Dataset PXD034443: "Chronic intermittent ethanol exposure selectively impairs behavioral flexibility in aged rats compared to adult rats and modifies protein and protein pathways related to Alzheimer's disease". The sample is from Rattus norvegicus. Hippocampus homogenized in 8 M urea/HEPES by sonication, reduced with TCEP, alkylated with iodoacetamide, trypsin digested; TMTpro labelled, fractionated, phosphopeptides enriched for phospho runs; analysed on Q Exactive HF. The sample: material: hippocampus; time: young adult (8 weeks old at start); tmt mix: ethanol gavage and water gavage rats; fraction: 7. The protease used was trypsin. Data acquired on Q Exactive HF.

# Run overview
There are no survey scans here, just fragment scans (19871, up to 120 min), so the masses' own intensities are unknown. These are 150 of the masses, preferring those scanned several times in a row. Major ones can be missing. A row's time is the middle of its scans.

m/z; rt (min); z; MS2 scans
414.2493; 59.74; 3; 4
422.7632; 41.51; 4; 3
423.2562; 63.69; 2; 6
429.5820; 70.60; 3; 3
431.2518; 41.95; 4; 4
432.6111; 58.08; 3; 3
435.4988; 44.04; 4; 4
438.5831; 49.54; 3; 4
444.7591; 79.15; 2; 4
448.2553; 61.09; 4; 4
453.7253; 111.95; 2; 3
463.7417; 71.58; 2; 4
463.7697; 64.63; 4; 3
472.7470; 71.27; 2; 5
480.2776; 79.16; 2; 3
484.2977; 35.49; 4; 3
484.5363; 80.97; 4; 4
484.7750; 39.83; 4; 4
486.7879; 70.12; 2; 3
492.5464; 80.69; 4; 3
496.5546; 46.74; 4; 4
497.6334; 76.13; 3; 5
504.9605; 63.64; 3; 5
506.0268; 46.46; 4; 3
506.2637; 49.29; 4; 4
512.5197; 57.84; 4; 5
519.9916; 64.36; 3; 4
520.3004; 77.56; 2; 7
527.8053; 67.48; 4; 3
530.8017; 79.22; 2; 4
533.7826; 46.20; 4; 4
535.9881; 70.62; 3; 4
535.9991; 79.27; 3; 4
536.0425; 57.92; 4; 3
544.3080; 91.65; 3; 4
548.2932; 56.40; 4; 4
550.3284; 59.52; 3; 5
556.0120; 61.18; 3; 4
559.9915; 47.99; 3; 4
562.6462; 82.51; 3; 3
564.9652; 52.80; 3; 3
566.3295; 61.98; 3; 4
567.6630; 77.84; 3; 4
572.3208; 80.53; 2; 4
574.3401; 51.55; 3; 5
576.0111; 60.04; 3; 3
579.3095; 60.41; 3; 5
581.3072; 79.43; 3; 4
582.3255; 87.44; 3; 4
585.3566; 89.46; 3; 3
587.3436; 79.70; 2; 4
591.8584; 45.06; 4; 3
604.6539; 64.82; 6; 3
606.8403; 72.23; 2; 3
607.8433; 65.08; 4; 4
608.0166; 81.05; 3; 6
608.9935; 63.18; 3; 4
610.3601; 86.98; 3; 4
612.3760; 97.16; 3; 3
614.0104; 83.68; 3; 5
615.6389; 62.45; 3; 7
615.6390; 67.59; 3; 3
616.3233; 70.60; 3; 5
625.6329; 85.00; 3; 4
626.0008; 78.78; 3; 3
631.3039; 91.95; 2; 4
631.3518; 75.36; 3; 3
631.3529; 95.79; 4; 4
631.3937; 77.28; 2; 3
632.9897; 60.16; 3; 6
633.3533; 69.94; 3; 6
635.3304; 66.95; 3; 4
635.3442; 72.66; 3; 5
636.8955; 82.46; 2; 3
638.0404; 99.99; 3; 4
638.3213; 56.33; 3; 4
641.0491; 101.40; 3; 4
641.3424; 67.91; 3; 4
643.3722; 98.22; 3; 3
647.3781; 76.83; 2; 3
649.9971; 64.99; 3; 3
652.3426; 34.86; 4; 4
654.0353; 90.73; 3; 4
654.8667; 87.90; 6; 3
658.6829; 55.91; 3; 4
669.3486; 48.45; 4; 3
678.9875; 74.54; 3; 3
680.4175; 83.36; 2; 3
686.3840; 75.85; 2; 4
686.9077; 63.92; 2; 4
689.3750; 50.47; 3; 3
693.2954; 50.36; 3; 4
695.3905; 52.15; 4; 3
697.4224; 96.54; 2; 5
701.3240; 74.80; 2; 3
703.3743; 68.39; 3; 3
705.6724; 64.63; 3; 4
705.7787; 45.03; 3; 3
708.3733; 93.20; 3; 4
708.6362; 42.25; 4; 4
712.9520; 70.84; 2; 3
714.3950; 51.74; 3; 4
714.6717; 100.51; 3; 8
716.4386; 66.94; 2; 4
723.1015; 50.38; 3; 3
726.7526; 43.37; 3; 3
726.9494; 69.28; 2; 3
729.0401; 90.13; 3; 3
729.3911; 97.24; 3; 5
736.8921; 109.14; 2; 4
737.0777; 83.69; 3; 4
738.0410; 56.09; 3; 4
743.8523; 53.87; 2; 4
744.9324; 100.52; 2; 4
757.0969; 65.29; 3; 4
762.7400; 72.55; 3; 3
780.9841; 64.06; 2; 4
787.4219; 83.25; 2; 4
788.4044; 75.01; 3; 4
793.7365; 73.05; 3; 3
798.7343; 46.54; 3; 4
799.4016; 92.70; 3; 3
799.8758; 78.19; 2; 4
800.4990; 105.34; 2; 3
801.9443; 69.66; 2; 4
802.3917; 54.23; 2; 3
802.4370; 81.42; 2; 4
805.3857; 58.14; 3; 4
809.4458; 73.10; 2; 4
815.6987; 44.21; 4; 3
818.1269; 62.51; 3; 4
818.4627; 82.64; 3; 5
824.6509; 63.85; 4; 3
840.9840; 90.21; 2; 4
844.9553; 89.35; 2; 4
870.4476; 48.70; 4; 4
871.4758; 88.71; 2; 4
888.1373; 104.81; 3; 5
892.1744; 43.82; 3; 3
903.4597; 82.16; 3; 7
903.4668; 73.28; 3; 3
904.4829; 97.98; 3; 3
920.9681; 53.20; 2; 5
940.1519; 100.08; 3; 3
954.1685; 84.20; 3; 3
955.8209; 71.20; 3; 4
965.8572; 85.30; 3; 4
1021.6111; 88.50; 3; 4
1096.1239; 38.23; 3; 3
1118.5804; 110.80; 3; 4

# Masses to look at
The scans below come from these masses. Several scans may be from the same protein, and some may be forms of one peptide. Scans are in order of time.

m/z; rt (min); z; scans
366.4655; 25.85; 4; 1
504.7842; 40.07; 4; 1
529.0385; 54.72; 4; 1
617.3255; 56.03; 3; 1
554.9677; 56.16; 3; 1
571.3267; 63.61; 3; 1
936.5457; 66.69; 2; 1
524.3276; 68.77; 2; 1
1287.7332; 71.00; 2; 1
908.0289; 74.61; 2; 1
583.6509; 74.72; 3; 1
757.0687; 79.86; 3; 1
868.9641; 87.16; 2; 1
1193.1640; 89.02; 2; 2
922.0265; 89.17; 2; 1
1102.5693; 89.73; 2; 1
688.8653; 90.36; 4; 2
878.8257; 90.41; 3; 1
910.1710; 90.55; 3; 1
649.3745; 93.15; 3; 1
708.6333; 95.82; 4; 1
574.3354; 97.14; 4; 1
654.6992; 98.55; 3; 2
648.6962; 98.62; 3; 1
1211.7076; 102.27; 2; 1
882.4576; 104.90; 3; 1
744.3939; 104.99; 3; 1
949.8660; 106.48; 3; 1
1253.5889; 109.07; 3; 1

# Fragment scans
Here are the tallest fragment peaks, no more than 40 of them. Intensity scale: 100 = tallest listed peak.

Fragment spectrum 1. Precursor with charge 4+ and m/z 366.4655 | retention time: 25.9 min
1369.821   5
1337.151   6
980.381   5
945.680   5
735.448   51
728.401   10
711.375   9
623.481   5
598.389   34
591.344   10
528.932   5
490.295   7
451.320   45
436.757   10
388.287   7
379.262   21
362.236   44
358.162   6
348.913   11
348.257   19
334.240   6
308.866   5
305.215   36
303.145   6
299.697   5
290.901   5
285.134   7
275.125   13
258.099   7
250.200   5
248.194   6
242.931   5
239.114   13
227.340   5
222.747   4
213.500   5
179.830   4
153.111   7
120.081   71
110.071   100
Interpreted peaks: 110.071 -> imm(H); 120.081 -> imm(F); 735.448 -> y3; 451.320 -> y1; 362.236 -> b1; 305.215 -> intact tag; 598.389 -> y2; 275.125 -> int(HH); 239.114 -> int(TH); 591.344 -> b3; 728.401 -> b4; 436.757 -> y4^2+; 711.375 -> b4-17; 285.134 -> int(HF); 490.295 -> b2; 334.240 -> a1; 299.697 -> y2^2+
Putative peptide: [+304.2071]-GQTHHFK[+304.2071]
Confidence in the match: 0.99
Next best: none close
Source protein: Solute carrier family 7 member 11 (Slc7a11, A0ABK0LY33)

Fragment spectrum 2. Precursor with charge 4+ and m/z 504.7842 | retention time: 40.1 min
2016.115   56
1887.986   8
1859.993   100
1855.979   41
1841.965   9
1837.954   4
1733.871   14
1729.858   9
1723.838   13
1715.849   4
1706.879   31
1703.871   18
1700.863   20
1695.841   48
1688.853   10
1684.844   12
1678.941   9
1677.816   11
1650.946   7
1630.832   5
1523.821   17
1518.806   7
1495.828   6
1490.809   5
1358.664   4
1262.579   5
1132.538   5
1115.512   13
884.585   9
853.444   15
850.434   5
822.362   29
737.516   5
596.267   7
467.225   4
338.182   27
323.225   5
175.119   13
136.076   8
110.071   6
Interpreted peaks: 2016.115 -> p; 822.362 -> y6; 338.182 -> y2; 1115.512 -> y9-17; 175.119 -> y1; 884.585 -> b2; 1678.941 -> b9; 136.076 -> imm(Y); 1650.946 -> a9; 596.267 -> y4; 1262.579 -> y10-17; 1132.538 -> y9; 737.516 -> b1; 467.225 -> y3
Putative peptide: [+304.2071]-K[+304.2071]FPGRPEEEYR
Confidence in the match: 0.99
Next best: none close
Source protein: ATP-binding cassette sub-family F member 3 (Abcf3, Q66H39)

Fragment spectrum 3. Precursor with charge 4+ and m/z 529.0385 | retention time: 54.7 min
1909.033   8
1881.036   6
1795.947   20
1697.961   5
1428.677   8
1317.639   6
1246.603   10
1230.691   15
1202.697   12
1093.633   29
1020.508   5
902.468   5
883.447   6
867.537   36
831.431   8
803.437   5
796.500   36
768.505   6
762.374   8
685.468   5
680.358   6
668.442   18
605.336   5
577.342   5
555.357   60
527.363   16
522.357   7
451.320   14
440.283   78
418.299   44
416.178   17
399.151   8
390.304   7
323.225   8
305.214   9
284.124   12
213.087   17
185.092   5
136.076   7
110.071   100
Interpreted peaks: no assignments
Putative peptide: not identified

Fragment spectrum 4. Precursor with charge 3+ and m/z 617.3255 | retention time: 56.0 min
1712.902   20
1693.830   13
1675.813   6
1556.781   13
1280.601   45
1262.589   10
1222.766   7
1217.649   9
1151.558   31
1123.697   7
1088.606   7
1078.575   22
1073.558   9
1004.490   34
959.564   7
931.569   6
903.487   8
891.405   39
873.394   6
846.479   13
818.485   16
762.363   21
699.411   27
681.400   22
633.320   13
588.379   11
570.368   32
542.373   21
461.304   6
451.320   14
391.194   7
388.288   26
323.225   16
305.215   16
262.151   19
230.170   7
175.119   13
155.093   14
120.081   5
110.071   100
Interpreted peaks: 110.071 -> imm(H); 1280.601 -> y10; 891.405 -> y7; 1004.490 -> y8; 570.368 -> b2; 1151.558 -> y9; 699.411 -> b3; 681.400 -> b3-18; 542.373 -> a2; 762.363 -> y6; 1712.902 -> y11; 262.151 -> y2; 305.215 -> intact tag; 818.485 -> a4; 175.119 -> y1; 633.320 -> y5; 846.479 -> b4; 1262.589 -> y10-18; 1217.649 -> b7; 959.564 -> b5; 391.194 -> y3; 1088.606 -> b6; 873.394 -> y7-18; 931.569 -> a5; 120.081 -> imm(F)
Putative peptide: HK[+304.2071]EFLEELEESR
Confidence in the match: 0.99
Next best: none close
Source protein: Spectrin beta chain (LOC314251, A6HCB4)

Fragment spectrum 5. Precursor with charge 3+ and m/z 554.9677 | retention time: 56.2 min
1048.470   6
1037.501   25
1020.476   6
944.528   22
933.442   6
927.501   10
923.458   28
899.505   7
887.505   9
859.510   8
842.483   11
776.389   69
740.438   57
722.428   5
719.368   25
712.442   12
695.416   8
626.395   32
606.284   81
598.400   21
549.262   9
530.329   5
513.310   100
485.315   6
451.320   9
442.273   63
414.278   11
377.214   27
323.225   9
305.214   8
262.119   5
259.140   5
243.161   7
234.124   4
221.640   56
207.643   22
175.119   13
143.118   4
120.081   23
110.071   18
Interpreted peaks: 513.310 -> b2; 606.284 -> y6; 776.389 -> y8; 442.273 -> b1; 740.438 -> b4; 221.640 -> b1^2+; 626.395 -> b3; 923.458 -> y9; 377.214 -> y3; 719.368 -> y7; 1037.501 -> y10; 120.081 -> imm(F); 944.528 -> b6; 598.400 -> a3; 110.071 -> imm(H); 175.119 -> y1; 712.442 -> a4; 414.278 -> a1; 927.501 -> b6-17; 549.262 -> y5; 887.505 -> b5; 859.510 -> a5; 305.214 -> intact tag; 1020.476 -> y10-17; 485.315 -> a2; 722.428 -> b4-18; 262.119 -> int(NF); 259.140 -> y2-17; 234.124 -> int(NF-28)
Putative peptide: [+304.2071]-HALNFGIGGDTTR
Confidence in the match: 0.99
Next best: none close
Source protein: Platelet-activating factor acetylhydrolase IB subunit alpha2 (Pafah1b2, O35264)

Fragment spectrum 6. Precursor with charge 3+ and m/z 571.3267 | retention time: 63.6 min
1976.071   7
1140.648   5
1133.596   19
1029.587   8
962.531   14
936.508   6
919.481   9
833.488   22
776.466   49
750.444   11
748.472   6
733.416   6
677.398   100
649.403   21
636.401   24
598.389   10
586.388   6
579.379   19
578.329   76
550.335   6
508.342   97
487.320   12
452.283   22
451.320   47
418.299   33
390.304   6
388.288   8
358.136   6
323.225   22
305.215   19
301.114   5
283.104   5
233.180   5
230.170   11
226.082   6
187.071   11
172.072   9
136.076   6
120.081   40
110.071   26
Interpreted peaks: 677.398 -> b3; 508.342 -> y2; 578.329 -> b2; 776.466 -> b4; 451.320 -> y1; 418.299 -> b1; 636.401 -> y4; 833.488 -> b5; 649.403 -> a3; 579.379 -> y3; 1133.596 -> b8; 305.215 -> intact tag; 962.531 -> b6; 187.071 -> int(GE); 750.444 -> y5; 172.072 -> int(NG); 919.481 -> y7-17; 358.136 -> int(GENG); 733.416 -> y5-17; 390.304 -> a1; 936.508 -> y7; 550.335 -> a2; 748.472 -> a4; 301.114 -> int(GEN); 283.104 -> int(GEN-18)
Putative peptide: [+304.2071]-IC[+57.0215]VVGENGAGK[+304.2071]
Confidence in the match: 0.99
Next best: none close
Source protein: ATP-binding cassette sub-family F member 3 (Abcf3, Q66H39)

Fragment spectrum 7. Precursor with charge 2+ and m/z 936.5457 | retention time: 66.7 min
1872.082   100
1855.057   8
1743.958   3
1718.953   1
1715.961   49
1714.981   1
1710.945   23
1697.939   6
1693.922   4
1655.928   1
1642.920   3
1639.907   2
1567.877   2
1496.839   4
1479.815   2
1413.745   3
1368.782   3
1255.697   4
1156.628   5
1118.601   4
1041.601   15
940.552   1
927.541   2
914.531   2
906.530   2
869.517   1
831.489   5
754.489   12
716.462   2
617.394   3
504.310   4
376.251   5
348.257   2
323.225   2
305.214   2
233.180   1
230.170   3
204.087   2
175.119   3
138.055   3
Interpreted peaks: 1872.082 -> p; 1041.601 -> y6; 754.489 -> y3; 831.489 -> b5; 376.251 -> b1; 1156.628 -> y7; 1496.839 -> y10; 504.310 -> b2; 1255.697 -> y8; 1118.601 -> b8; 1368.782 -> y9; 617.394 -> b3; 175.119 -> y1; 305.214 -> intact tag; 716.462 -> b4; 927.541 -> p-18^2+; 348.257 -> a1; 1479.815 -> y10-17; 914.531 -> b6-18; 940.552 -> y5; 869.517 -> y4
Putative peptide: [+304.2071]-AQLVDTADK[+304.2071]FR
Confidence in the match: 0.99
Next best: none close
Source protein: Spectrin beta chain (LOC314251, A6HCB4)

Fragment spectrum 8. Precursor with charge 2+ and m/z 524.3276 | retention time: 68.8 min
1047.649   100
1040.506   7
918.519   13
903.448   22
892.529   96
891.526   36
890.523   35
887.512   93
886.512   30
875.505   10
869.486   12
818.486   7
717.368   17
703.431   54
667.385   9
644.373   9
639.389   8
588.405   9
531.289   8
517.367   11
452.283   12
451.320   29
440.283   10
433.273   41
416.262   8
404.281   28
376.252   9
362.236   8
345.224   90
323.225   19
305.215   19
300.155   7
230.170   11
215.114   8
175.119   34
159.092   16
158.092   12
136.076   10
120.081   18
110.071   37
Interpreted peaks: 1047.649 -> p; 345.224 -> y3; 703.431 -> b4; 175.119 -> y1; 404.281 -> b1; 305.215 -> intact tag; 158.092 -> y1-17; 517.367 -> b2; 588.405 -> b3; 644.373 -> y6; 215.114 -> y2-17; 531.289 -> y5; 300.155 -> int(LAD)
Putative peptide: [+304.2071]-VLADLGR
Confidence in the match: 0.99
Next best: none close
Source protein: Signal recognition particle subunit SRP54 (Srp54, Q6AYB5)

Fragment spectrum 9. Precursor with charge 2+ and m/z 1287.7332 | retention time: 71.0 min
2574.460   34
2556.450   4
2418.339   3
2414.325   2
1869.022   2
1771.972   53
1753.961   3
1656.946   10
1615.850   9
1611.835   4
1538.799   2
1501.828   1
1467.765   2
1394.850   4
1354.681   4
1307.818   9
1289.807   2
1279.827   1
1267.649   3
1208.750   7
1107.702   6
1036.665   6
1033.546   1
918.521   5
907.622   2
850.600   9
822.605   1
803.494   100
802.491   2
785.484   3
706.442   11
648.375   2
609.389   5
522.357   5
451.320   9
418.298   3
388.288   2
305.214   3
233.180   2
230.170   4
Interpreted peaks: 803.494 -> y5; 1771.972 -> b11; 2574.460 -> p; 706.442 -> y4; 1656.946 -> b10; 1307.818 -> b7; 451.320 -> y1; 850.600 -> b2; 1208.750 -> b6; 1036.665 -> b4; 1107.702 -> b5; 918.521 -> y6; 522.357 -> y2; 609.389 -> y3; 1394.850 -> b8; 1267.649 -> y9; 1753.961 -> b11-18; 305.214 -> intact tag; 418.298 -> b1; 785.484 -> y5-18; 1869.022 -> b12; 1289.807 -> b7-18; 1467.765 -> y11; 907.622 -> b3; 1538.799 -> y12; 1279.827 -> a7; 1033.546 -> y7; 822.605 -> a2
Putative peptide: [+304.2071]-LK[+304.2071]GEATVSFDDPPSAK[+304.2071]
Confidence in the match: 0.99
Next best: none close
Source protein: RNA-binding protein FUS (Fus, F7FDP3)

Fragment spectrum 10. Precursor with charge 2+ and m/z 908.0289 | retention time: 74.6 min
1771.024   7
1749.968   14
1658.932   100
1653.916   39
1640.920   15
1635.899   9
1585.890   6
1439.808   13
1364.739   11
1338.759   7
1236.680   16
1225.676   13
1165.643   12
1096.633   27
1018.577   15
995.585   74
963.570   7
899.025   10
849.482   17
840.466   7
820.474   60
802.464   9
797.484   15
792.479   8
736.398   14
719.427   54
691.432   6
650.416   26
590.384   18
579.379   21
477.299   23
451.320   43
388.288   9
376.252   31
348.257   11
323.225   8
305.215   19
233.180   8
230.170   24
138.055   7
Interpreted peaks: 995.585 -> y6; 820.474 -> b5; 719.427 -> b4; 451.320 -> y1; 376.252 -> b1; 1096.633 -> y7; 650.416 -> y3; 477.299 -> b2; 579.379 -> y2; 305.215 -> intact tag; 590.384 -> b3; 1236.680 -> b9; 1018.577 -> b7; 797.484 -> y4; 1225.676 -> y8; 1439.808 -> y10; 1165.643 -> b8; 348.257 -> a1; 1364.739 -> b10; 899.025 -> p-18^2+; 802.464 -> b5-18; 792.479 -> a5; 1338.759 -> y9; 691.432 -> a4
Putative peptide: [+304.2071]-ATLETPTFAQK[+304.2071]
Confidence in the match: 0.99
Next best: none close
Source protein: GTPase activating Rap/RanGAP domain-like 3 (Garnl3, A0A8I5ZUD1)

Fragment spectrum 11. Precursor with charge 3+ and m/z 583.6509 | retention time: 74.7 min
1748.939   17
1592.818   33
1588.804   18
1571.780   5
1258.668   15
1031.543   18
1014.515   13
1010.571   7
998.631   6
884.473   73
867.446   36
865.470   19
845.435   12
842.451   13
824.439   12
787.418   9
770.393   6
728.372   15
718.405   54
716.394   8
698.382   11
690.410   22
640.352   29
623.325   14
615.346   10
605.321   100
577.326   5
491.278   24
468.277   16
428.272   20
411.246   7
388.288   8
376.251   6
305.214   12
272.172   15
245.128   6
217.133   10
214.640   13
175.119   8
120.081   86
Interpreted peaks: 605.321 -> b3; 120.081 -> imm(F); 884.473 -> y7; 718.405 -> b4; 867.446 -> y7-17; 640.352 -> y5; 491.278 -> b2; 690.410 -> a4; 428.272 -> y3; 865.470 -> b5; 1031.543 -> y8; 1748.939 -> p; 1258.668 -> y10; 272.172 -> y2; 623.325 -> y5-17; 214.640 -> y3^2+; 1014.515 -> y8-17; 305.214 -> intact tag; 217.133 -> int(FP-28); 787.418 -> y6; 175.119 -> y1; 411.246 -> y3-17; 376.251 -> b1; 770.393 -> y6-17; 245.128 -> int(FP); 577.326 -> a3
Putative peptide: [+304.2071]-ADNIFPFPDRPR
Confidence in the match: 0.99
Next best: none close
Source protein: Cytoplasmic polyadenylation element binding protein 4 (Cpeb4, A0A0G2K3Y6)

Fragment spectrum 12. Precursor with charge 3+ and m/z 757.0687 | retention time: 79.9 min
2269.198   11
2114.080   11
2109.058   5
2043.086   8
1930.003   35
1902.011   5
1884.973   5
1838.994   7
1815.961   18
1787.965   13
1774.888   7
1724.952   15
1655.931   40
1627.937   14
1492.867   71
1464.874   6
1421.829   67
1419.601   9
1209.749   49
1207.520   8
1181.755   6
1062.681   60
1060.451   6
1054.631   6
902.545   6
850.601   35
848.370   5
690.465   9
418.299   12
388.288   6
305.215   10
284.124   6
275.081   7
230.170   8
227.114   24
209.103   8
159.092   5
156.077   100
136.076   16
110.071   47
Interpreted peaks: 156.077 -> y1; 1492.867 -> b8; 1421.829 -> b7; 1062.681 -> b4; 1209.749 -> b5; 110.071 -> imm(H); 1655.931 -> b9; 850.601 -> b2; 1930.003 -> b11; 227.114 -> y2; 1815.961 -> b10; 136.076 -> imm(Y); 1627.937 -> a9; 1787.965 -> a10; 418.299 -> b1; 2269.198 -> p; 305.215 -> intact tag; 1419.601 -> y12; 2043.086 -> b12; 1207.520 -> y10; 209.103 -> y2-18; 275.081 -> int(C[+57.0215]N); 1060.451 -> y9; 1181.755 -> a5; 1464.874 -> a8; 284.124 -> int(PDA); 848.370 -> y7; 1902.011 -> a11
Putative peptide: [+304.2071]-LK[+304.2071]PDFPDAYC[+57.0215]NLAH
Confidence in the match: 0.99
Next best: none close
Source protein: UDP-N-acetylglucosamine--peptide N-acetylglucosaminyltransferase 110 kDa subunit (Ogt, P56558)

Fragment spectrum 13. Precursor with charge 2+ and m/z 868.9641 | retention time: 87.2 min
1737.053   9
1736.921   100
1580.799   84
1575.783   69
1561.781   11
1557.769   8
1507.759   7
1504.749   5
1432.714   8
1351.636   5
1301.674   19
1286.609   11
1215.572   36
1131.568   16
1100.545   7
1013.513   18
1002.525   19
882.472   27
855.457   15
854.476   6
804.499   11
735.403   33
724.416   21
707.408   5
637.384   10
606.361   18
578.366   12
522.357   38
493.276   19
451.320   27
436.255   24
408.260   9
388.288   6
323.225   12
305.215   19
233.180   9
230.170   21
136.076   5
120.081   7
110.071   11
Interpreted peaks: 1736.921 -> p; 522.357 -> y2; 1215.572 -> b8; 735.403 -> b4; 451.320 -> y1; 882.472 -> b5; 436.255 -> b1; 724.416 -> y4; 1002.525 -> y6; 305.215 -> intact tag; 1301.674 -> y9; 493.276 -> b2; 606.361 -> b3; 1013.513 -> b6; 1131.568 -> y7; 855.457 -> y5; 578.366 -> a3; 1286.609 -> b9; 637.384 -> y3; 408.260 -> a1; 1100.545 -> b7; 120.081 -> imm(F); 854.476 -> a5; 707.408 -> a4
Putative peptide: [+304.2071]-MGIEFMSDAK[+304.2071]
Confidence in the match: 0.99
Next best: none close
Source protein: Wiskott-Aldrich syndrome protein family member (Wasf3, A0A8I6G8L2)

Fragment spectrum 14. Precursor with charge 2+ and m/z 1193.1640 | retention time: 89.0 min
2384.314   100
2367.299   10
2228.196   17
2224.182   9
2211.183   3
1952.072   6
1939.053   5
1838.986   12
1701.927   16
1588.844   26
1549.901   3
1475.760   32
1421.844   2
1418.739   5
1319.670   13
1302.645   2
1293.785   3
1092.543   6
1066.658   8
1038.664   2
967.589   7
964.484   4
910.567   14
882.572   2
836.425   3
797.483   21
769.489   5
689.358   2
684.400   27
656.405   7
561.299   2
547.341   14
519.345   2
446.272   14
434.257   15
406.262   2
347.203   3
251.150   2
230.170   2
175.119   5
Interpreted peaks: 1475.760 -> y13; 684.400 -> b3; 1588.844 -> y14; 797.483 -> b4; 1701.927 -> y15; 434.257 -> b1; 446.272 -> y4; 910.567 -> b5; 547.341 -> b2; 1319.670 -> y11; 1838.986 -> y16; 1066.658 -> b7; 967.589 -> b6; 656.405 -> a3; 1092.543 -> y9; 1952.072 -> y17; 1418.739 -> y12; 769.489 -> a4; 175.119 -> y1; 964.484 -> y8; 836.425 -> y7; 1293.785 -> b9; 1549.901 -> b11; 347.203 -> y3; 519.345 -> a2; 1302.645 -> y11-17; 1421.844 -> b10; 406.262 -> a1; 1038.664 -> a7; 689.358 -> y6; 251.150 -> int(LH); 561.299 -> y5; 882.572 -> a5
Putative peptide: [+304.2071]-ELHLLGVQVQQFQDVATR
Confidence in the match: 0.99
Next best: none close
Source protein: Spectrin beta chain (LOC314251, A6HCB4)

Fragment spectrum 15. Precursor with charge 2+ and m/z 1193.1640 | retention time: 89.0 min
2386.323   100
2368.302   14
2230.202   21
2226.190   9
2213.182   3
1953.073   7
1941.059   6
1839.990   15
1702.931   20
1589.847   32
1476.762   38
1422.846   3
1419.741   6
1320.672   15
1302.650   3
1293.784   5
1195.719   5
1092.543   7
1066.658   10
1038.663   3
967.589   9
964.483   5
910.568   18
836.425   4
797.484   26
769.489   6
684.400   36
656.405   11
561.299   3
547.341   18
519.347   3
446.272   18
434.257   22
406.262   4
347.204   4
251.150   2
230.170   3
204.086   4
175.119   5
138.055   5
The same precursor as scan 14 and at about the same time. Shared peaks include that scan's b9, y1, y3, y4, y5, y7, y8 and y9.
Interpreted peaks: 684.400 -> b3; 797.484 -> b4; 434.257 -> b1; 910.568 -> b5; 547.341 -> b2; 446.272 -> y4; 656.405 -> a3; 1066.658 -> b7; 967.589 -> b6; 1092.543 -> y9; 769.489 -> a4; 175.119 -> y1; 1293.784 -> b9; 964.483 -> y8; 836.425 -> y7; 406.262 -> a1; 347.204 -> y3; 519.347 -> a2; 1302.650 -> y11-17; 561.299 -> y5; 1038.663 -> a7; 251.150 -> int(LH)
Putative peptide: [+304.2071]-ELHLLGVQVQQFQDVATR
Confidence in the match: 0.99
Next best: none close
Source protein: Spectrin beta chain (LOC314251, A6HCB4)

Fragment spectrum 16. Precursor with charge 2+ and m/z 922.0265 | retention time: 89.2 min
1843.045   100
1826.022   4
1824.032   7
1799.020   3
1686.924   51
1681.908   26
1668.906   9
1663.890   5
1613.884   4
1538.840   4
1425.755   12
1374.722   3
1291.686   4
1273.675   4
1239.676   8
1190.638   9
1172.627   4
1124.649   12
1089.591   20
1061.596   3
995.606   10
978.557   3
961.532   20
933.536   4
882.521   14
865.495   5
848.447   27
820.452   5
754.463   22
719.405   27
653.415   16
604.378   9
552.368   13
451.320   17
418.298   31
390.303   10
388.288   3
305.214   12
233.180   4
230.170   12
Interpreted peaks: 1843.045 -> p; 418.298 -> b1; 719.405 -> b3; 848.447 -> b4; 754.463 -> y4; 961.532 -> b5; 1089.591 -> b6; 451.320 -> y1; 653.415 -> y3; 882.521 -> y5; 552.368 -> y2; 1425.755 -> y9; 1124.649 -> y7; 305.214 -> intact tag; 390.303 -> a1; 995.606 -> y6; 604.378 -> b2; 1190.638 -> b7; 1239.676 -> y8; 865.495 -> y5-17; 820.452 -> a4; 933.536 -> a5; 1273.675 -> b8-18; 1291.686 -> b8; 1172.627 -> b7-18; 1374.722 -> b9-18; 1061.596 -> a6
Putative peptide: [+304.2071]-LWDELQTTTK[+304.2071]
Confidence in the match: 0.99
Next best: none close
Source protein: Spectrin beta chain (LOC314251, A6HCB4)

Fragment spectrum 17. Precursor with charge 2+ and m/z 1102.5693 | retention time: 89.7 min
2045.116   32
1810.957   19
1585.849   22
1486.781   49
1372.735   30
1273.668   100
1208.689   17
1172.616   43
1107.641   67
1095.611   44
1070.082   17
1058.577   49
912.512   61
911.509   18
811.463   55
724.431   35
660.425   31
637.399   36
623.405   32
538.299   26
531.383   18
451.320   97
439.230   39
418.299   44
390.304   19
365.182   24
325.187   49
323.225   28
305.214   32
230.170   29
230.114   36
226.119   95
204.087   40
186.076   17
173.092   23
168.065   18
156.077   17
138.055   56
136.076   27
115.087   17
Interpreted peaks: 451.320 -> y1; 912.512 -> y5; 811.463 -> y4; 325.187 -> int(PQV); 439.230 -> int(PQVN); 230.114 -> b3; 637.399 -> y2; 724.431 -> y3; 305.214 -> intact tag; 136.076 -> imm(Y); 538.299 -> int(PQVNV); 173.092 -> b2
Putative peptide: TAGYPQVNVTNFTSSWK[+304.2071]
Confidence in the match: 0.90
Next best: none close
Source protein: Spectrin beta chain (LOC314251, A6HCB4)

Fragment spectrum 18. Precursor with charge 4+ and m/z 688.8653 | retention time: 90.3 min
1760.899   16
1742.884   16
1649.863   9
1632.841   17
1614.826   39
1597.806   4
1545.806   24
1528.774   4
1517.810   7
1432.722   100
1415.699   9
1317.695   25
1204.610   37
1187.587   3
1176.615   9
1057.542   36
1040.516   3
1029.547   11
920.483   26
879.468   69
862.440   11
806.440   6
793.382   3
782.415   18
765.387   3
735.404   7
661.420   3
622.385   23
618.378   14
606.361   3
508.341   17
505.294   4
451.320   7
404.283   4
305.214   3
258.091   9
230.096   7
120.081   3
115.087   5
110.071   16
Interpreted peaks: 1432.722 -> b10; 879.468 -> y5; 1614.826 -> b12-18; 1204.610 -> b8; 1057.542 -> b7; 920.483 -> b6; 1317.695 -> b9; 1545.806 -> b11; 622.385 -> y3; 782.415 -> y4; 1632.841 -> b12; 508.341 -> y2; 1742.884 -> b13-18; 110.071 -> imm(H); 1760.899 -> b13; 862.440 -> y5-17; 1029.547 -> a7; 258.091 -> int(PC[+57.0215]); 1415.699 -> b10-17; 1176.615 -> a8; 451.320 -> y1; 230.096 -> int(PC[+57.0215]-28); 735.404 -> b4; 1517.810 -> a11; 806.440 -> b5; 1528.774 -> b11-17; 404.283 -> b1; 606.361 -> b3; 120.081 -> imm(F); 305.214 -> intact tag; 1187.587 -> b8-17; 1040.516 -> b7-17; 765.387 -> y4-17
Putative peptide: [+304.2071]-VMAEANHFIDLSQIPC[+57.0215]NGK[+304.2071]
Confidence in the match: 0.99
Next best: none close
Source protein: UDP-N-acetylglucosamine--peptide N-acetylglucosaminyltransferase 110 kDa subunit (Ogt, P56558)

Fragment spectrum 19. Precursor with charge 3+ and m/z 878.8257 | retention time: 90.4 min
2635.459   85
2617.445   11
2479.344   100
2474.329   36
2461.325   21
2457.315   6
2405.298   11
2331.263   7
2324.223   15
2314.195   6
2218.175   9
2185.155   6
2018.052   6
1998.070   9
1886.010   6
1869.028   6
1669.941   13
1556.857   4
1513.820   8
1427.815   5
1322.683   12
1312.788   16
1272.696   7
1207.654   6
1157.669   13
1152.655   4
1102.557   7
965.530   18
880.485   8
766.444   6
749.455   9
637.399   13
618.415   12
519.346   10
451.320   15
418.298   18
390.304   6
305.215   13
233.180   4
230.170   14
Interpreted peaks: 418.298 -> b1; 965.530 -> b6; 1312.788 -> y5; 451.320 -> y1; 1669.941 -> y8; 305.215 -> intact tag; 637.399 -> y2; 618.415 -> b3; 1322.683 -> b9; 519.346 -> b2; 749.455 -> b4; 1998.070 -> b12; 880.485 -> y4; 390.304 -> a1; 1869.028 -> b11; 766.444 -> y3; 1886.010 -> y10; 1207.654 -> b8; 1427.815 -> y6; 1556.857 -> y7
Putative peptide: [+304.2071]-LTVMTDLEDK[+304.2071]NEWK[+304.2071]
Confidence in the match: 0.99
Next best: none close
Source protein: Lman2 protein (Lman2, B0BNG3)

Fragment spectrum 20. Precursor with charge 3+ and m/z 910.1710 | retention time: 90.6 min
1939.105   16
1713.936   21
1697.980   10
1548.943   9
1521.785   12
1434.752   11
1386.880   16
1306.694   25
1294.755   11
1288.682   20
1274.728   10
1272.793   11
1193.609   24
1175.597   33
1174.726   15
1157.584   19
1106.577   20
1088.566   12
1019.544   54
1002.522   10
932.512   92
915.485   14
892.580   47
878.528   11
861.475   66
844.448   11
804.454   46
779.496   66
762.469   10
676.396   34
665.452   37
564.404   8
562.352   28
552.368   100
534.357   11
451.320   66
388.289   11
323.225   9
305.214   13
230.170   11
Interpreted peaks: 552.368 -> y2; 932.512 -> b7; 779.496 -> y4; 861.475 -> b6; 451.320 -> y1; 1019.544 -> b8; 892.580 -> y5; 804.454 -> b5; 665.452 -> y3; 676.396 -> b4; 1175.597 -> b10-18; 562.352 -> b3; 1306.694 -> b11; 1193.609 -> b10; 1106.577 -> b9; 1288.682 -> b11-18; 915.485 -> b7-17; 305.214 -> intact tag; 1088.566 -> b9-18; 1521.785 -> b13; 1434.752 -> b12; 1294.755 -> y9; 844.448 -> b6-17; 534.357 -> a3; 1002.522 -> b8-17; 762.469 -> y4-17
Putative peptide: [+304.2071]-SGLNQGASSSLQSSDILNLTK[+304.2071]
Confidence in the match: 0.99
Next best: none close
Source protein: E3 ubiquitin-protein ligase (Hectd1, D3ZLS5)

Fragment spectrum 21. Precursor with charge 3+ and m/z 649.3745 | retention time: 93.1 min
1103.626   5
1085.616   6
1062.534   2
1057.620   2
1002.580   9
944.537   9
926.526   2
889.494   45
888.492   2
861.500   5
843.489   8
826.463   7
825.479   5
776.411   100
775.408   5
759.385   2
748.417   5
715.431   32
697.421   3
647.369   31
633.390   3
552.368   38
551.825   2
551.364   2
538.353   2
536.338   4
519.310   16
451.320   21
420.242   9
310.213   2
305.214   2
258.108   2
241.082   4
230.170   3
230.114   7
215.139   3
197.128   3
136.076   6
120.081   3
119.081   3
Interpreted peaks: 776.411 -> b4; 889.494 -> b5; 552.368 -> y2; 715.431 -> y3; 647.369 -> b3; 451.320 -> y1; 519.310 -> b2; 1002.580 -> b6; 420.242 -> b1; 944.537 -> y5; 843.489 -> y4; 826.463 -> y4-17; 230.114 -> int(TQ); 1085.616 -> b7-18; 136.076 -> imm(Y); 748.417 -> a4; 1103.626 -> b7; 861.500 -> a5; 825.479 -> y4-18; 697.421 -> y3-18; 215.139 -> int(LT); 197.128 -> int(LT-18); 305.214 -> intact tag; 258.108 -> int(QE); 1057.620 -> y6; 759.385 -> b4-17; 926.526 -> y5-18
Putative peptide: [+304.2071]-DVQELLTQYTK[+304.2071]
Confidence in the match: 0.99
Next best: none close
Source protein: Signal recognition particle subunit SRP54 (Srp54, Q6AYB5)

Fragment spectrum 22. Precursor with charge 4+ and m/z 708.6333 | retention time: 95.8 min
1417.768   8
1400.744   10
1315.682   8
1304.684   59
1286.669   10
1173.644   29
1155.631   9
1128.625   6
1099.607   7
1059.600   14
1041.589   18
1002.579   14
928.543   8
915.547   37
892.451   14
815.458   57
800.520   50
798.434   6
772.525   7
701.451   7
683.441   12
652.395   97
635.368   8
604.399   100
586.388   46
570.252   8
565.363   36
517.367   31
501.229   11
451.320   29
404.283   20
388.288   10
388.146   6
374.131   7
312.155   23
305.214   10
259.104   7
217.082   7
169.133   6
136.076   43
Interpreted peaks: 604.399 -> b3; 652.395 -> y3; 1304.684 -> b10; 815.458 -> y4; 800.520 -> b5; 586.388 -> b3-18; 136.076 -> imm(Y); 915.547 -> b6; 565.363 -> y2; 517.367 -> b2; 1173.644 -> b9; 451.320 -> y1; 312.155 -> int(PVD); 404.283 -> b1; 1041.589 -> b8-18; 1002.579 -> b7; 1059.600 -> b8; 683.441 -> b4-18; 1286.669 -> b10-18; 305.214 -> intact tag; 1400.744 -> b11-17; 1155.631 -> b9-18; 635.368 -> y3-17; 928.543 -> y5; 1315.682 -> y9; 1417.768 -> b11; 570.252 -> int(PVDSGN); 259.104 -> int(SGN); 1099.607 -> y7; 374.131 -> int(DSGN); 772.525 -> a5; 701.451 -> b4; 217.082 -> int(SE); 388.146 -> int(SEGN); 798.434 -> y4-17
Putative peptide: [+304.2071]-VLSPVDSGNMLVSEGNLYSNK[+304.2071]
Confidence in the match: 0.99
Next best: none close
Source protein: Spectrin beta chain (LOC314251, A6HCB4)

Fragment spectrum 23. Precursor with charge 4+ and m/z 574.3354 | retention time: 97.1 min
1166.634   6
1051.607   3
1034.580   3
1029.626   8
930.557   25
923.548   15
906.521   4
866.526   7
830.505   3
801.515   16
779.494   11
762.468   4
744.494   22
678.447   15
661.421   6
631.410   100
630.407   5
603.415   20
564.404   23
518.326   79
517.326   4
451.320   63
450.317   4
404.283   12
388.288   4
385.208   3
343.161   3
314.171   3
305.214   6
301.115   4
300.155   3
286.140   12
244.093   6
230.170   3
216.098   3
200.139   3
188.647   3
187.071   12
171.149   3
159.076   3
Interpreted peaks: 631.410 -> b3; 518.326 -> b2; 451.320 -> y1; 930.557 -> b6; 564.404 -> y2; 744.494 -> b4; 603.415 -> a3; 801.515 -> b5; 678.447 -> y3; 923.548 -> y6; 286.140 -> int(GEV); 187.071 -> int(GE); 404.283 -> b1; 779.494 -> y4; 1029.626 -> b7; 866.526 -> y5; 244.093 -> int(DQ); 1166.634 -> y8; 661.421 -> y3-17; 305.214 -> intact tag; 762.468 -> y4-17; 301.115 -> int(DQG); 906.521 -> y6-17; 216.098 -> int(TN); 300.155 -> int(IGE); 159.076 -> int(GE-28); 1034.580 -> y7-17; 385.208 -> int(GEVV); 314.171 -> int(VVD); 343.161 -> int(VDQ); 1051.607 -> y7
Putative peptide: [+304.2071]-VNIIGEVVDQGSTNLK[+304.2071]
Confidence in the match: 0.99
Next best: none close
Source protein: Gamma-adducin (Add3, Q62847)

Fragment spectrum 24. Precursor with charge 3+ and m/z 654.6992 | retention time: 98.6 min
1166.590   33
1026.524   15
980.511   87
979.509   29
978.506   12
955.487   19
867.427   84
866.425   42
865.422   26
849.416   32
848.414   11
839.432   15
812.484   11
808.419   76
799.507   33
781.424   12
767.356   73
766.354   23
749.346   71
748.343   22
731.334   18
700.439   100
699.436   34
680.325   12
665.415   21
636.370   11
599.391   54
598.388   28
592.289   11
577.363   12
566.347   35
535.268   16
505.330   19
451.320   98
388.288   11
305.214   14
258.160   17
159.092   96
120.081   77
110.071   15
Interpreted peaks: 451.320 -> y1; 159.092 -> imm(W); 120.081 -> imm(F); 699.436 -> y3; 598.388 -> y2; 865.422 -> b6; 766.354 -> b5; 748.343 -> b5-18; 535.268 -> b2; 305.214 -> intact tag; 978.506 -> b7; 592.289 -> b3
Putative peptide: [+304.2071]-DDGSSVIWVTFK[+304.2071]
Confidence in the match: 0.99
Next best: none close
Source protein: Coactosin-like protein (Cotl1, B0BNA5)

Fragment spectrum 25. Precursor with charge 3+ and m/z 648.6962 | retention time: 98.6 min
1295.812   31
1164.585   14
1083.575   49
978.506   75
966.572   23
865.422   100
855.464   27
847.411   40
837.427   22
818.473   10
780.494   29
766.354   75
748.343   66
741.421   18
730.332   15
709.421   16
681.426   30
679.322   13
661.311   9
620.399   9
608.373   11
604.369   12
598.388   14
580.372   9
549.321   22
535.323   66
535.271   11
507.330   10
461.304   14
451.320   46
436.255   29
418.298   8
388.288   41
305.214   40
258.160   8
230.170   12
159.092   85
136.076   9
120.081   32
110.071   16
Relative to scan 24, this peptide measures about 18.01 Da lighter. The peaks in common include that scan's b2, b5, b6, b7, y1 and y2. Shifted by that mass: scan 24's y3 to 681.426.
Interpreted peaks: 865.422 -> b6; 159.092 -> imm(W); 978.506 -> b7; 766.354 -> b5; 748.343 -> b5-18; 451.320 -> y1; 305.214 -> intact tag; 847.411 -> b6-18; 120.081 -> imm(F); 681.426 -> y3; 780.494 -> y4; 966.572 -> y5; 837.427 -> a6; 1164.585 -> b8; 598.388 -> y2; 679.322 -> b4; 535.271 -> b2; 661.311 -> b4-18
Putative peptide: [+304.2071]-DDGSSVIWVT[-18.0106]FK[+304.2071]
Confidence in the match: 0.90
Next best: none close
Source protein: Coactosin-like protein (Cotl1, B0BNA5)

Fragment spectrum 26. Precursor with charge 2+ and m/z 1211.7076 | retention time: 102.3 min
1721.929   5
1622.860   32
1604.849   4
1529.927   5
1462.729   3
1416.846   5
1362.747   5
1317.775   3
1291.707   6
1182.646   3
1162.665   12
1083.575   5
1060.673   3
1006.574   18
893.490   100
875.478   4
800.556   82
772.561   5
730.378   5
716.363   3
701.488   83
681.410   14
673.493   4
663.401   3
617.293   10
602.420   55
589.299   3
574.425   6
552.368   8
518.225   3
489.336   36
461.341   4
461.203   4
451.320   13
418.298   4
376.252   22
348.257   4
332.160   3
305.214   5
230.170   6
Interpreted peaks: 893.490 -> y5; 701.488 -> b4; 800.556 -> b5; 602.420 -> b3; 489.336 -> b2; 1622.860 -> y12; 376.252 -> b1; 1006.574 -> y6; 681.410 -> y3; 451.320 -> y1; 1162.665 -> y8; 617.293 -> int(PYAEGV); 552.368 -> y2; 574.425 -> a3; 1291.707 -> y9; 772.561 -> a5; 305.214 -> intact tag; 1416.846 -> b11; 1721.929 -> y13; 1362.747 -> y10; 1529.927 -> b12; 348.257 -> a1; 673.493 -> a4; 875.478 -> y5-18; 1604.849 -> y12-18; 461.203 -> int(PYAE); 461.341 -> a2; 663.401 -> y3-18; 332.160 -> int(PYA); 518.225 -> int(PYAEG); 1317.775 -> b10; 1060.673 -> b7
Putative peptide: [+304.2071]-ALIVVPYAEGVIPDETK[+304.2071]
Confidence in the match: 0.99
Next best: none close
Source protein: Serine and arginine rich splicing factor 11 (Srsf11, A0ABK0LAC0)

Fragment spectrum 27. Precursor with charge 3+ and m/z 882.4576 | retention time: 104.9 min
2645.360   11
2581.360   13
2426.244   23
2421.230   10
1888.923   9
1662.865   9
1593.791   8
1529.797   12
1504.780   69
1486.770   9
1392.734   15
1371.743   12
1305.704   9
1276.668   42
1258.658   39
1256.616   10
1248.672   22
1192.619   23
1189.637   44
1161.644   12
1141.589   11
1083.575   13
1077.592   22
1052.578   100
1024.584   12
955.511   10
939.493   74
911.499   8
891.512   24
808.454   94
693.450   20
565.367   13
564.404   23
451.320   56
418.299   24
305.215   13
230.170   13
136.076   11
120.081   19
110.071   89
Interpreted peaks: 1052.578 -> b6; 808.454 -> b4; 110.071 -> imm(H); 939.493 -> b5; 1504.780 -> b10; 451.320 -> y1; 1189.637 -> b7; 1276.668 -> b8; 1258.658 -> b8-18; 891.512 -> y5-64; 418.299 -> b1; 1192.619 -> y7-64; 564.404 -> y2; 1248.672 -> a8; 1077.592 -> y6-64; 693.450 -> y3; 120.081 -> imm(F); 1392.734 -> y9-64; 305.215 -> intact tag; 565.367 -> b2; 1161.644 -> a7; 1371.743 -> b9-18; 1529.797 -> y10-64; 1024.584 -> a6; 2645.360 -> p; 1141.589 -> y6; 955.511 -> y5; 1256.616 -> y7; 1888.923 -> b13-64; 1486.770 -> b10-18; 1305.704 -> y8-64; 1593.791 -> y10; 911.499 -> a5
Putative peptide: [+304.2071]-LFQDMLHSIDWM[+15.9949]DEIK[+304.2071]
Confidence in the match: 0.99
Next best: none close
Source protein: Spectrin beta chain (LOC314251, A6HCB4)

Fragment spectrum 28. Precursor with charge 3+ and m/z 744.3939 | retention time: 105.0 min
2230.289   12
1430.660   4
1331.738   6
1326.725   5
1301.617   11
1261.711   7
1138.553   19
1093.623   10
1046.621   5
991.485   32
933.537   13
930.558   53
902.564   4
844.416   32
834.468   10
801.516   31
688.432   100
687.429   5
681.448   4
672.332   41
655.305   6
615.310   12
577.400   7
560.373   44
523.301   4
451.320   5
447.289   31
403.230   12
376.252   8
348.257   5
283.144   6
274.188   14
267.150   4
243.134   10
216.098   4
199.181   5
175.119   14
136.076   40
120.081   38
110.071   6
Interpreted peaks: 688.432 -> b4; 930.558 -> b6; 560.373 -> b3; 672.332 -> y6; 136.076 -> imm(Y); 120.081 -> imm(F); 991.485 -> y9; 844.416 -> y8; 447.289 -> b2; 801.516 -> b5; 1138.553 -> y10; 175.119 -> y1; 274.188 -> y2; 615.310 -> y5; 403.230 -> y3; 1301.617 -> y11; 1093.623 -> b7; 243.134 -> int(LE); 376.252 -> b1; 655.305 -> y6-17; 348.257 -> a1; 902.564 -> a6; 1430.660 -> y12
Putative peptide: [+304.2071]-AALQLEYFFTAGPDEVR
Confidence in the match: 0.99
Next best: none close
Source protein: Obg-like ATPase 1 (Ola1, A0JPJ7)

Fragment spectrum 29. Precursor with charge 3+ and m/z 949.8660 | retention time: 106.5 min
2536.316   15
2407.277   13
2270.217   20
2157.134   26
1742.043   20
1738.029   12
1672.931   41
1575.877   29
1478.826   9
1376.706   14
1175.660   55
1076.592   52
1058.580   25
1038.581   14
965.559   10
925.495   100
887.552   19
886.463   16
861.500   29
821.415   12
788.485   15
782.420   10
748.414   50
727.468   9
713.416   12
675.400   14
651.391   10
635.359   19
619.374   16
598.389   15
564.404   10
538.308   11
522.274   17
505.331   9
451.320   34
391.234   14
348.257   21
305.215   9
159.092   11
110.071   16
Interpreted peaks: 925.495 -> y5; 1175.660 -> b8; 1076.592 -> b7; 748.414 -> b4; 1672.931 -> y12; 451.320 -> y1; 1575.877 -> y11; 861.500 -> b5; 1058.580 -> b7-18; 635.359 -> int(PPPVML); 522.274 -> int(PPPVM); 619.374 -> b3; 598.389 -> y2; 1038.581 -> y6; 391.234 -> int(VPPP); 713.416 -> y3; 538.308 -> int(PPVML); 651.391 -> int(PPVMLL); 1478.826 -> y10; 505.331 -> b2; 305.215 -> intact tag
Putative peptide: [+304.2071]-SINELSQVPPPVMLLPDDFK[+304.2071]
Confidence in the match: 0.99
Next best: none close
Source protein: Phosphatidylinositol 5-phosphate 4-kinase type-2 gamma (Pip4k2c, O88370)

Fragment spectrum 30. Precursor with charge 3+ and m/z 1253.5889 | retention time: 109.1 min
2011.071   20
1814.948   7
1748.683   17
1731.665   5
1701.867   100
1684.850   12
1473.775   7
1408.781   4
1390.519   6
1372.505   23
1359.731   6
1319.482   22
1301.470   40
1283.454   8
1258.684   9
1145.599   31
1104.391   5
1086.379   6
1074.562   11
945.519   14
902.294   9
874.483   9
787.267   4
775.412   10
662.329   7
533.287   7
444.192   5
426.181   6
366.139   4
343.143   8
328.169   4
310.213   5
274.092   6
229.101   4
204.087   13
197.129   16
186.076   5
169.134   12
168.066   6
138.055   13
Interpreted peaks: 1701.867 -> y15; 1301.470 -> b13-18; 1145.599 -> y10; 1372.505 -> b14-18; 1319.482 -> b13; 2011.071 -> y18; 1748.683 -> b17; 197.129 -> int(PV); 945.519 -> y8; 169.134 -> int(PV-28); 1684.850 -> y15-17; 1074.562 -> y9; 775.412 -> y6; 902.294 -> b9; 1258.684 -> y11; 874.483 -> y7; 343.143 -> int(NMP); 1473.775 -> y13; 1814.948 -> y16; 662.329 -> y5; 533.287 -> y4; 1086.379 -> b11-18; 1390.519 -> b14; 1359.731 -> y12; 310.213 -> int(PVI); 1104.391 -> b11; 444.192 -> int(PMNT); 1731.665 -> b17-17; 328.169 -> int(MPV); 229.101 -> int(MP); 787.267 -> b8
Putative peptide: C[+57.0215]PDGGDNADTTNTALNMPVIPMNTIAEAVIEMINR
Confidence in the match: 0.99
Next best: none close
Source protein: UDP-N-acetylglucosamine--peptide N-acetylglucosaminyltransferase 110 kDa subunit (Ogt, P56558)

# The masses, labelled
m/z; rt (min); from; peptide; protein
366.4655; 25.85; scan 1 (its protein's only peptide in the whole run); [+304.2071]-GQTHHFK[+304.2071]; Slc7a11 (rests on one peptide)
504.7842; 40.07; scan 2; [+304.2071]-K[+304.2071]FPGRPEEEYR; Abcf3
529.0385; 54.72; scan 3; not assigned; -
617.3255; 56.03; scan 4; HK[+304.2071]EFLEELEESR; Spectrin beta chain (A6HCB4)
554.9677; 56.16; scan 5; [+304.2071]-HALNFGIGGDTTR; Pafah1b2
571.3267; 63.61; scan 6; [+304.2071]-IC[+57.0215]VVGENGAGK[+304.2071]; Abcf3
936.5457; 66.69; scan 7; [+304.2071]-AQLVDTADK[+304.2071]FR; Spectrin beta chain (A6HCB4)
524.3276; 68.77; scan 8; [+304.2071]-VLADLGR; Srp54
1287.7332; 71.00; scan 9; [+304.2071]-LK[+304.2071]GEATVSFDDPPSAK[+304.2071]; Fus
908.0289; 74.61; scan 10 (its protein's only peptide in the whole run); [+304.2071]-ATLETPTFAQK[+304.2071]; Garnl3 (rests on one peptide)
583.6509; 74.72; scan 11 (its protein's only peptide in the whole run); [+304.2071]-ADNIFPFPDRPR; Cpeb4 (rests on one peptide)
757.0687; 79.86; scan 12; [+304.2071]-LK[+304.2071]PDFPDAYC[+57.0215]NLAH; Ogt
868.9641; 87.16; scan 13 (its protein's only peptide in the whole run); [+304.2071]-MGIEFMSDAK[+304.2071]; Wasf3 (rests on one peptide)
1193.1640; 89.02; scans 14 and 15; [+304.2071]-ELHLLGVQVQQFQDVATR; Spectrin beta chain (A6HCB4)
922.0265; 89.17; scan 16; [+304.2071]-LWDELQTTTK[+304.2071]; Spectrin beta chain (A6HCB4)
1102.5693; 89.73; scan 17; TAGYPQVNVTNFTSSWK[+304.2071]; Spectrin beta chain (A6HCB4)
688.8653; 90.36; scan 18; [+304.2071]-VMAEANHFIDLSQIPC[+57.0215]NGK[+304.2071]; Ogt
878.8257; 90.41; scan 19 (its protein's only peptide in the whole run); [+304.2071]-LTVMTDLEDK[+304.2071]NEWK[+304.2071]; Lman2 (rests on one peptide)
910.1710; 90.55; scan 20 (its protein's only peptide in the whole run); [+304.2071]-SGLNQGASSSLQSSDILNLTK[+304.2071]; Hectd1 (rests on one peptide)
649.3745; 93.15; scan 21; [+304.2071]-DVQELLTQYTK[+304.2071]; Srp54
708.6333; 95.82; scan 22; [+304.2071]-VLSPVDSGNMLVSEGNLYSNK[+304.2071]; Spectrin beta chain (A6HCB4)
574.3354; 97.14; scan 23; [+304.2071]-VNIIGEVVDQGSTNLK[+304.2071]; Add3
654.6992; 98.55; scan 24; [+304.2071]-DDGSSVIWVTFK[+304.2071]; Cotl1
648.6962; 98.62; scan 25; [+304.2071]-DDGSSVIWVT[-18.0106]FK[+304.2071]; Cotl1
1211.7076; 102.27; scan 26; [+304.2071]-ALIVVPYAEGVIPDETK[+304.2071]; Srsf11
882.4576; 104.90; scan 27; [+304.2071]-LFQDMLHSIDWM[+15.9949]DEIK[+304.2071]; Spectrin beta chain (A6HCB4)
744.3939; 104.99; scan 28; [+304.2071]-AALQLEYFFTAGPDEVR; Ola1
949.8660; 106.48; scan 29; [+304.2071]-SINELSQVPPPVMLLPDDFK[+304.2071]; Pip4k2c
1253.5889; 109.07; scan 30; C[+57.0215]PDGGDNADTTNTALNMPVIPMNTIAEAVIEMINR; Ogt

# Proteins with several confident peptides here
- Scans 2 and 6: 2 peptides of ATP-binding cassette sub-family F member 3 (Abcf3, Q66H39). These scans cover residues 521-531 and 581-591 of its 709 residues.
- Scans 4, 7, 14, 15, 16, 17, 22 and 27: 7 peptides of Spectrin beta chain (LOC314251, A6HCB4). These scans cover residues 187-203, 533-548, 785-796, 1224-1244, 1360-1369, 1854-1871 and 1907-1917 of its 2347 residues.
- Scans 8 and 21: 2 peptides of Signal recognition particle subunit SRP54 (Srp54, Q6AYB5). These scans cover residues 2-8 and 416-426 of its 504 residues.
- Scans 12, 18 and 30: 3 peptides of UDP-N-acetylglucosamine--peptide N-acetylglucosaminyltransferase 110 kDa subunit (Ogt, P56558). These scans cover residues 448-461, 595-613 and 748-782 of its 1036 residues.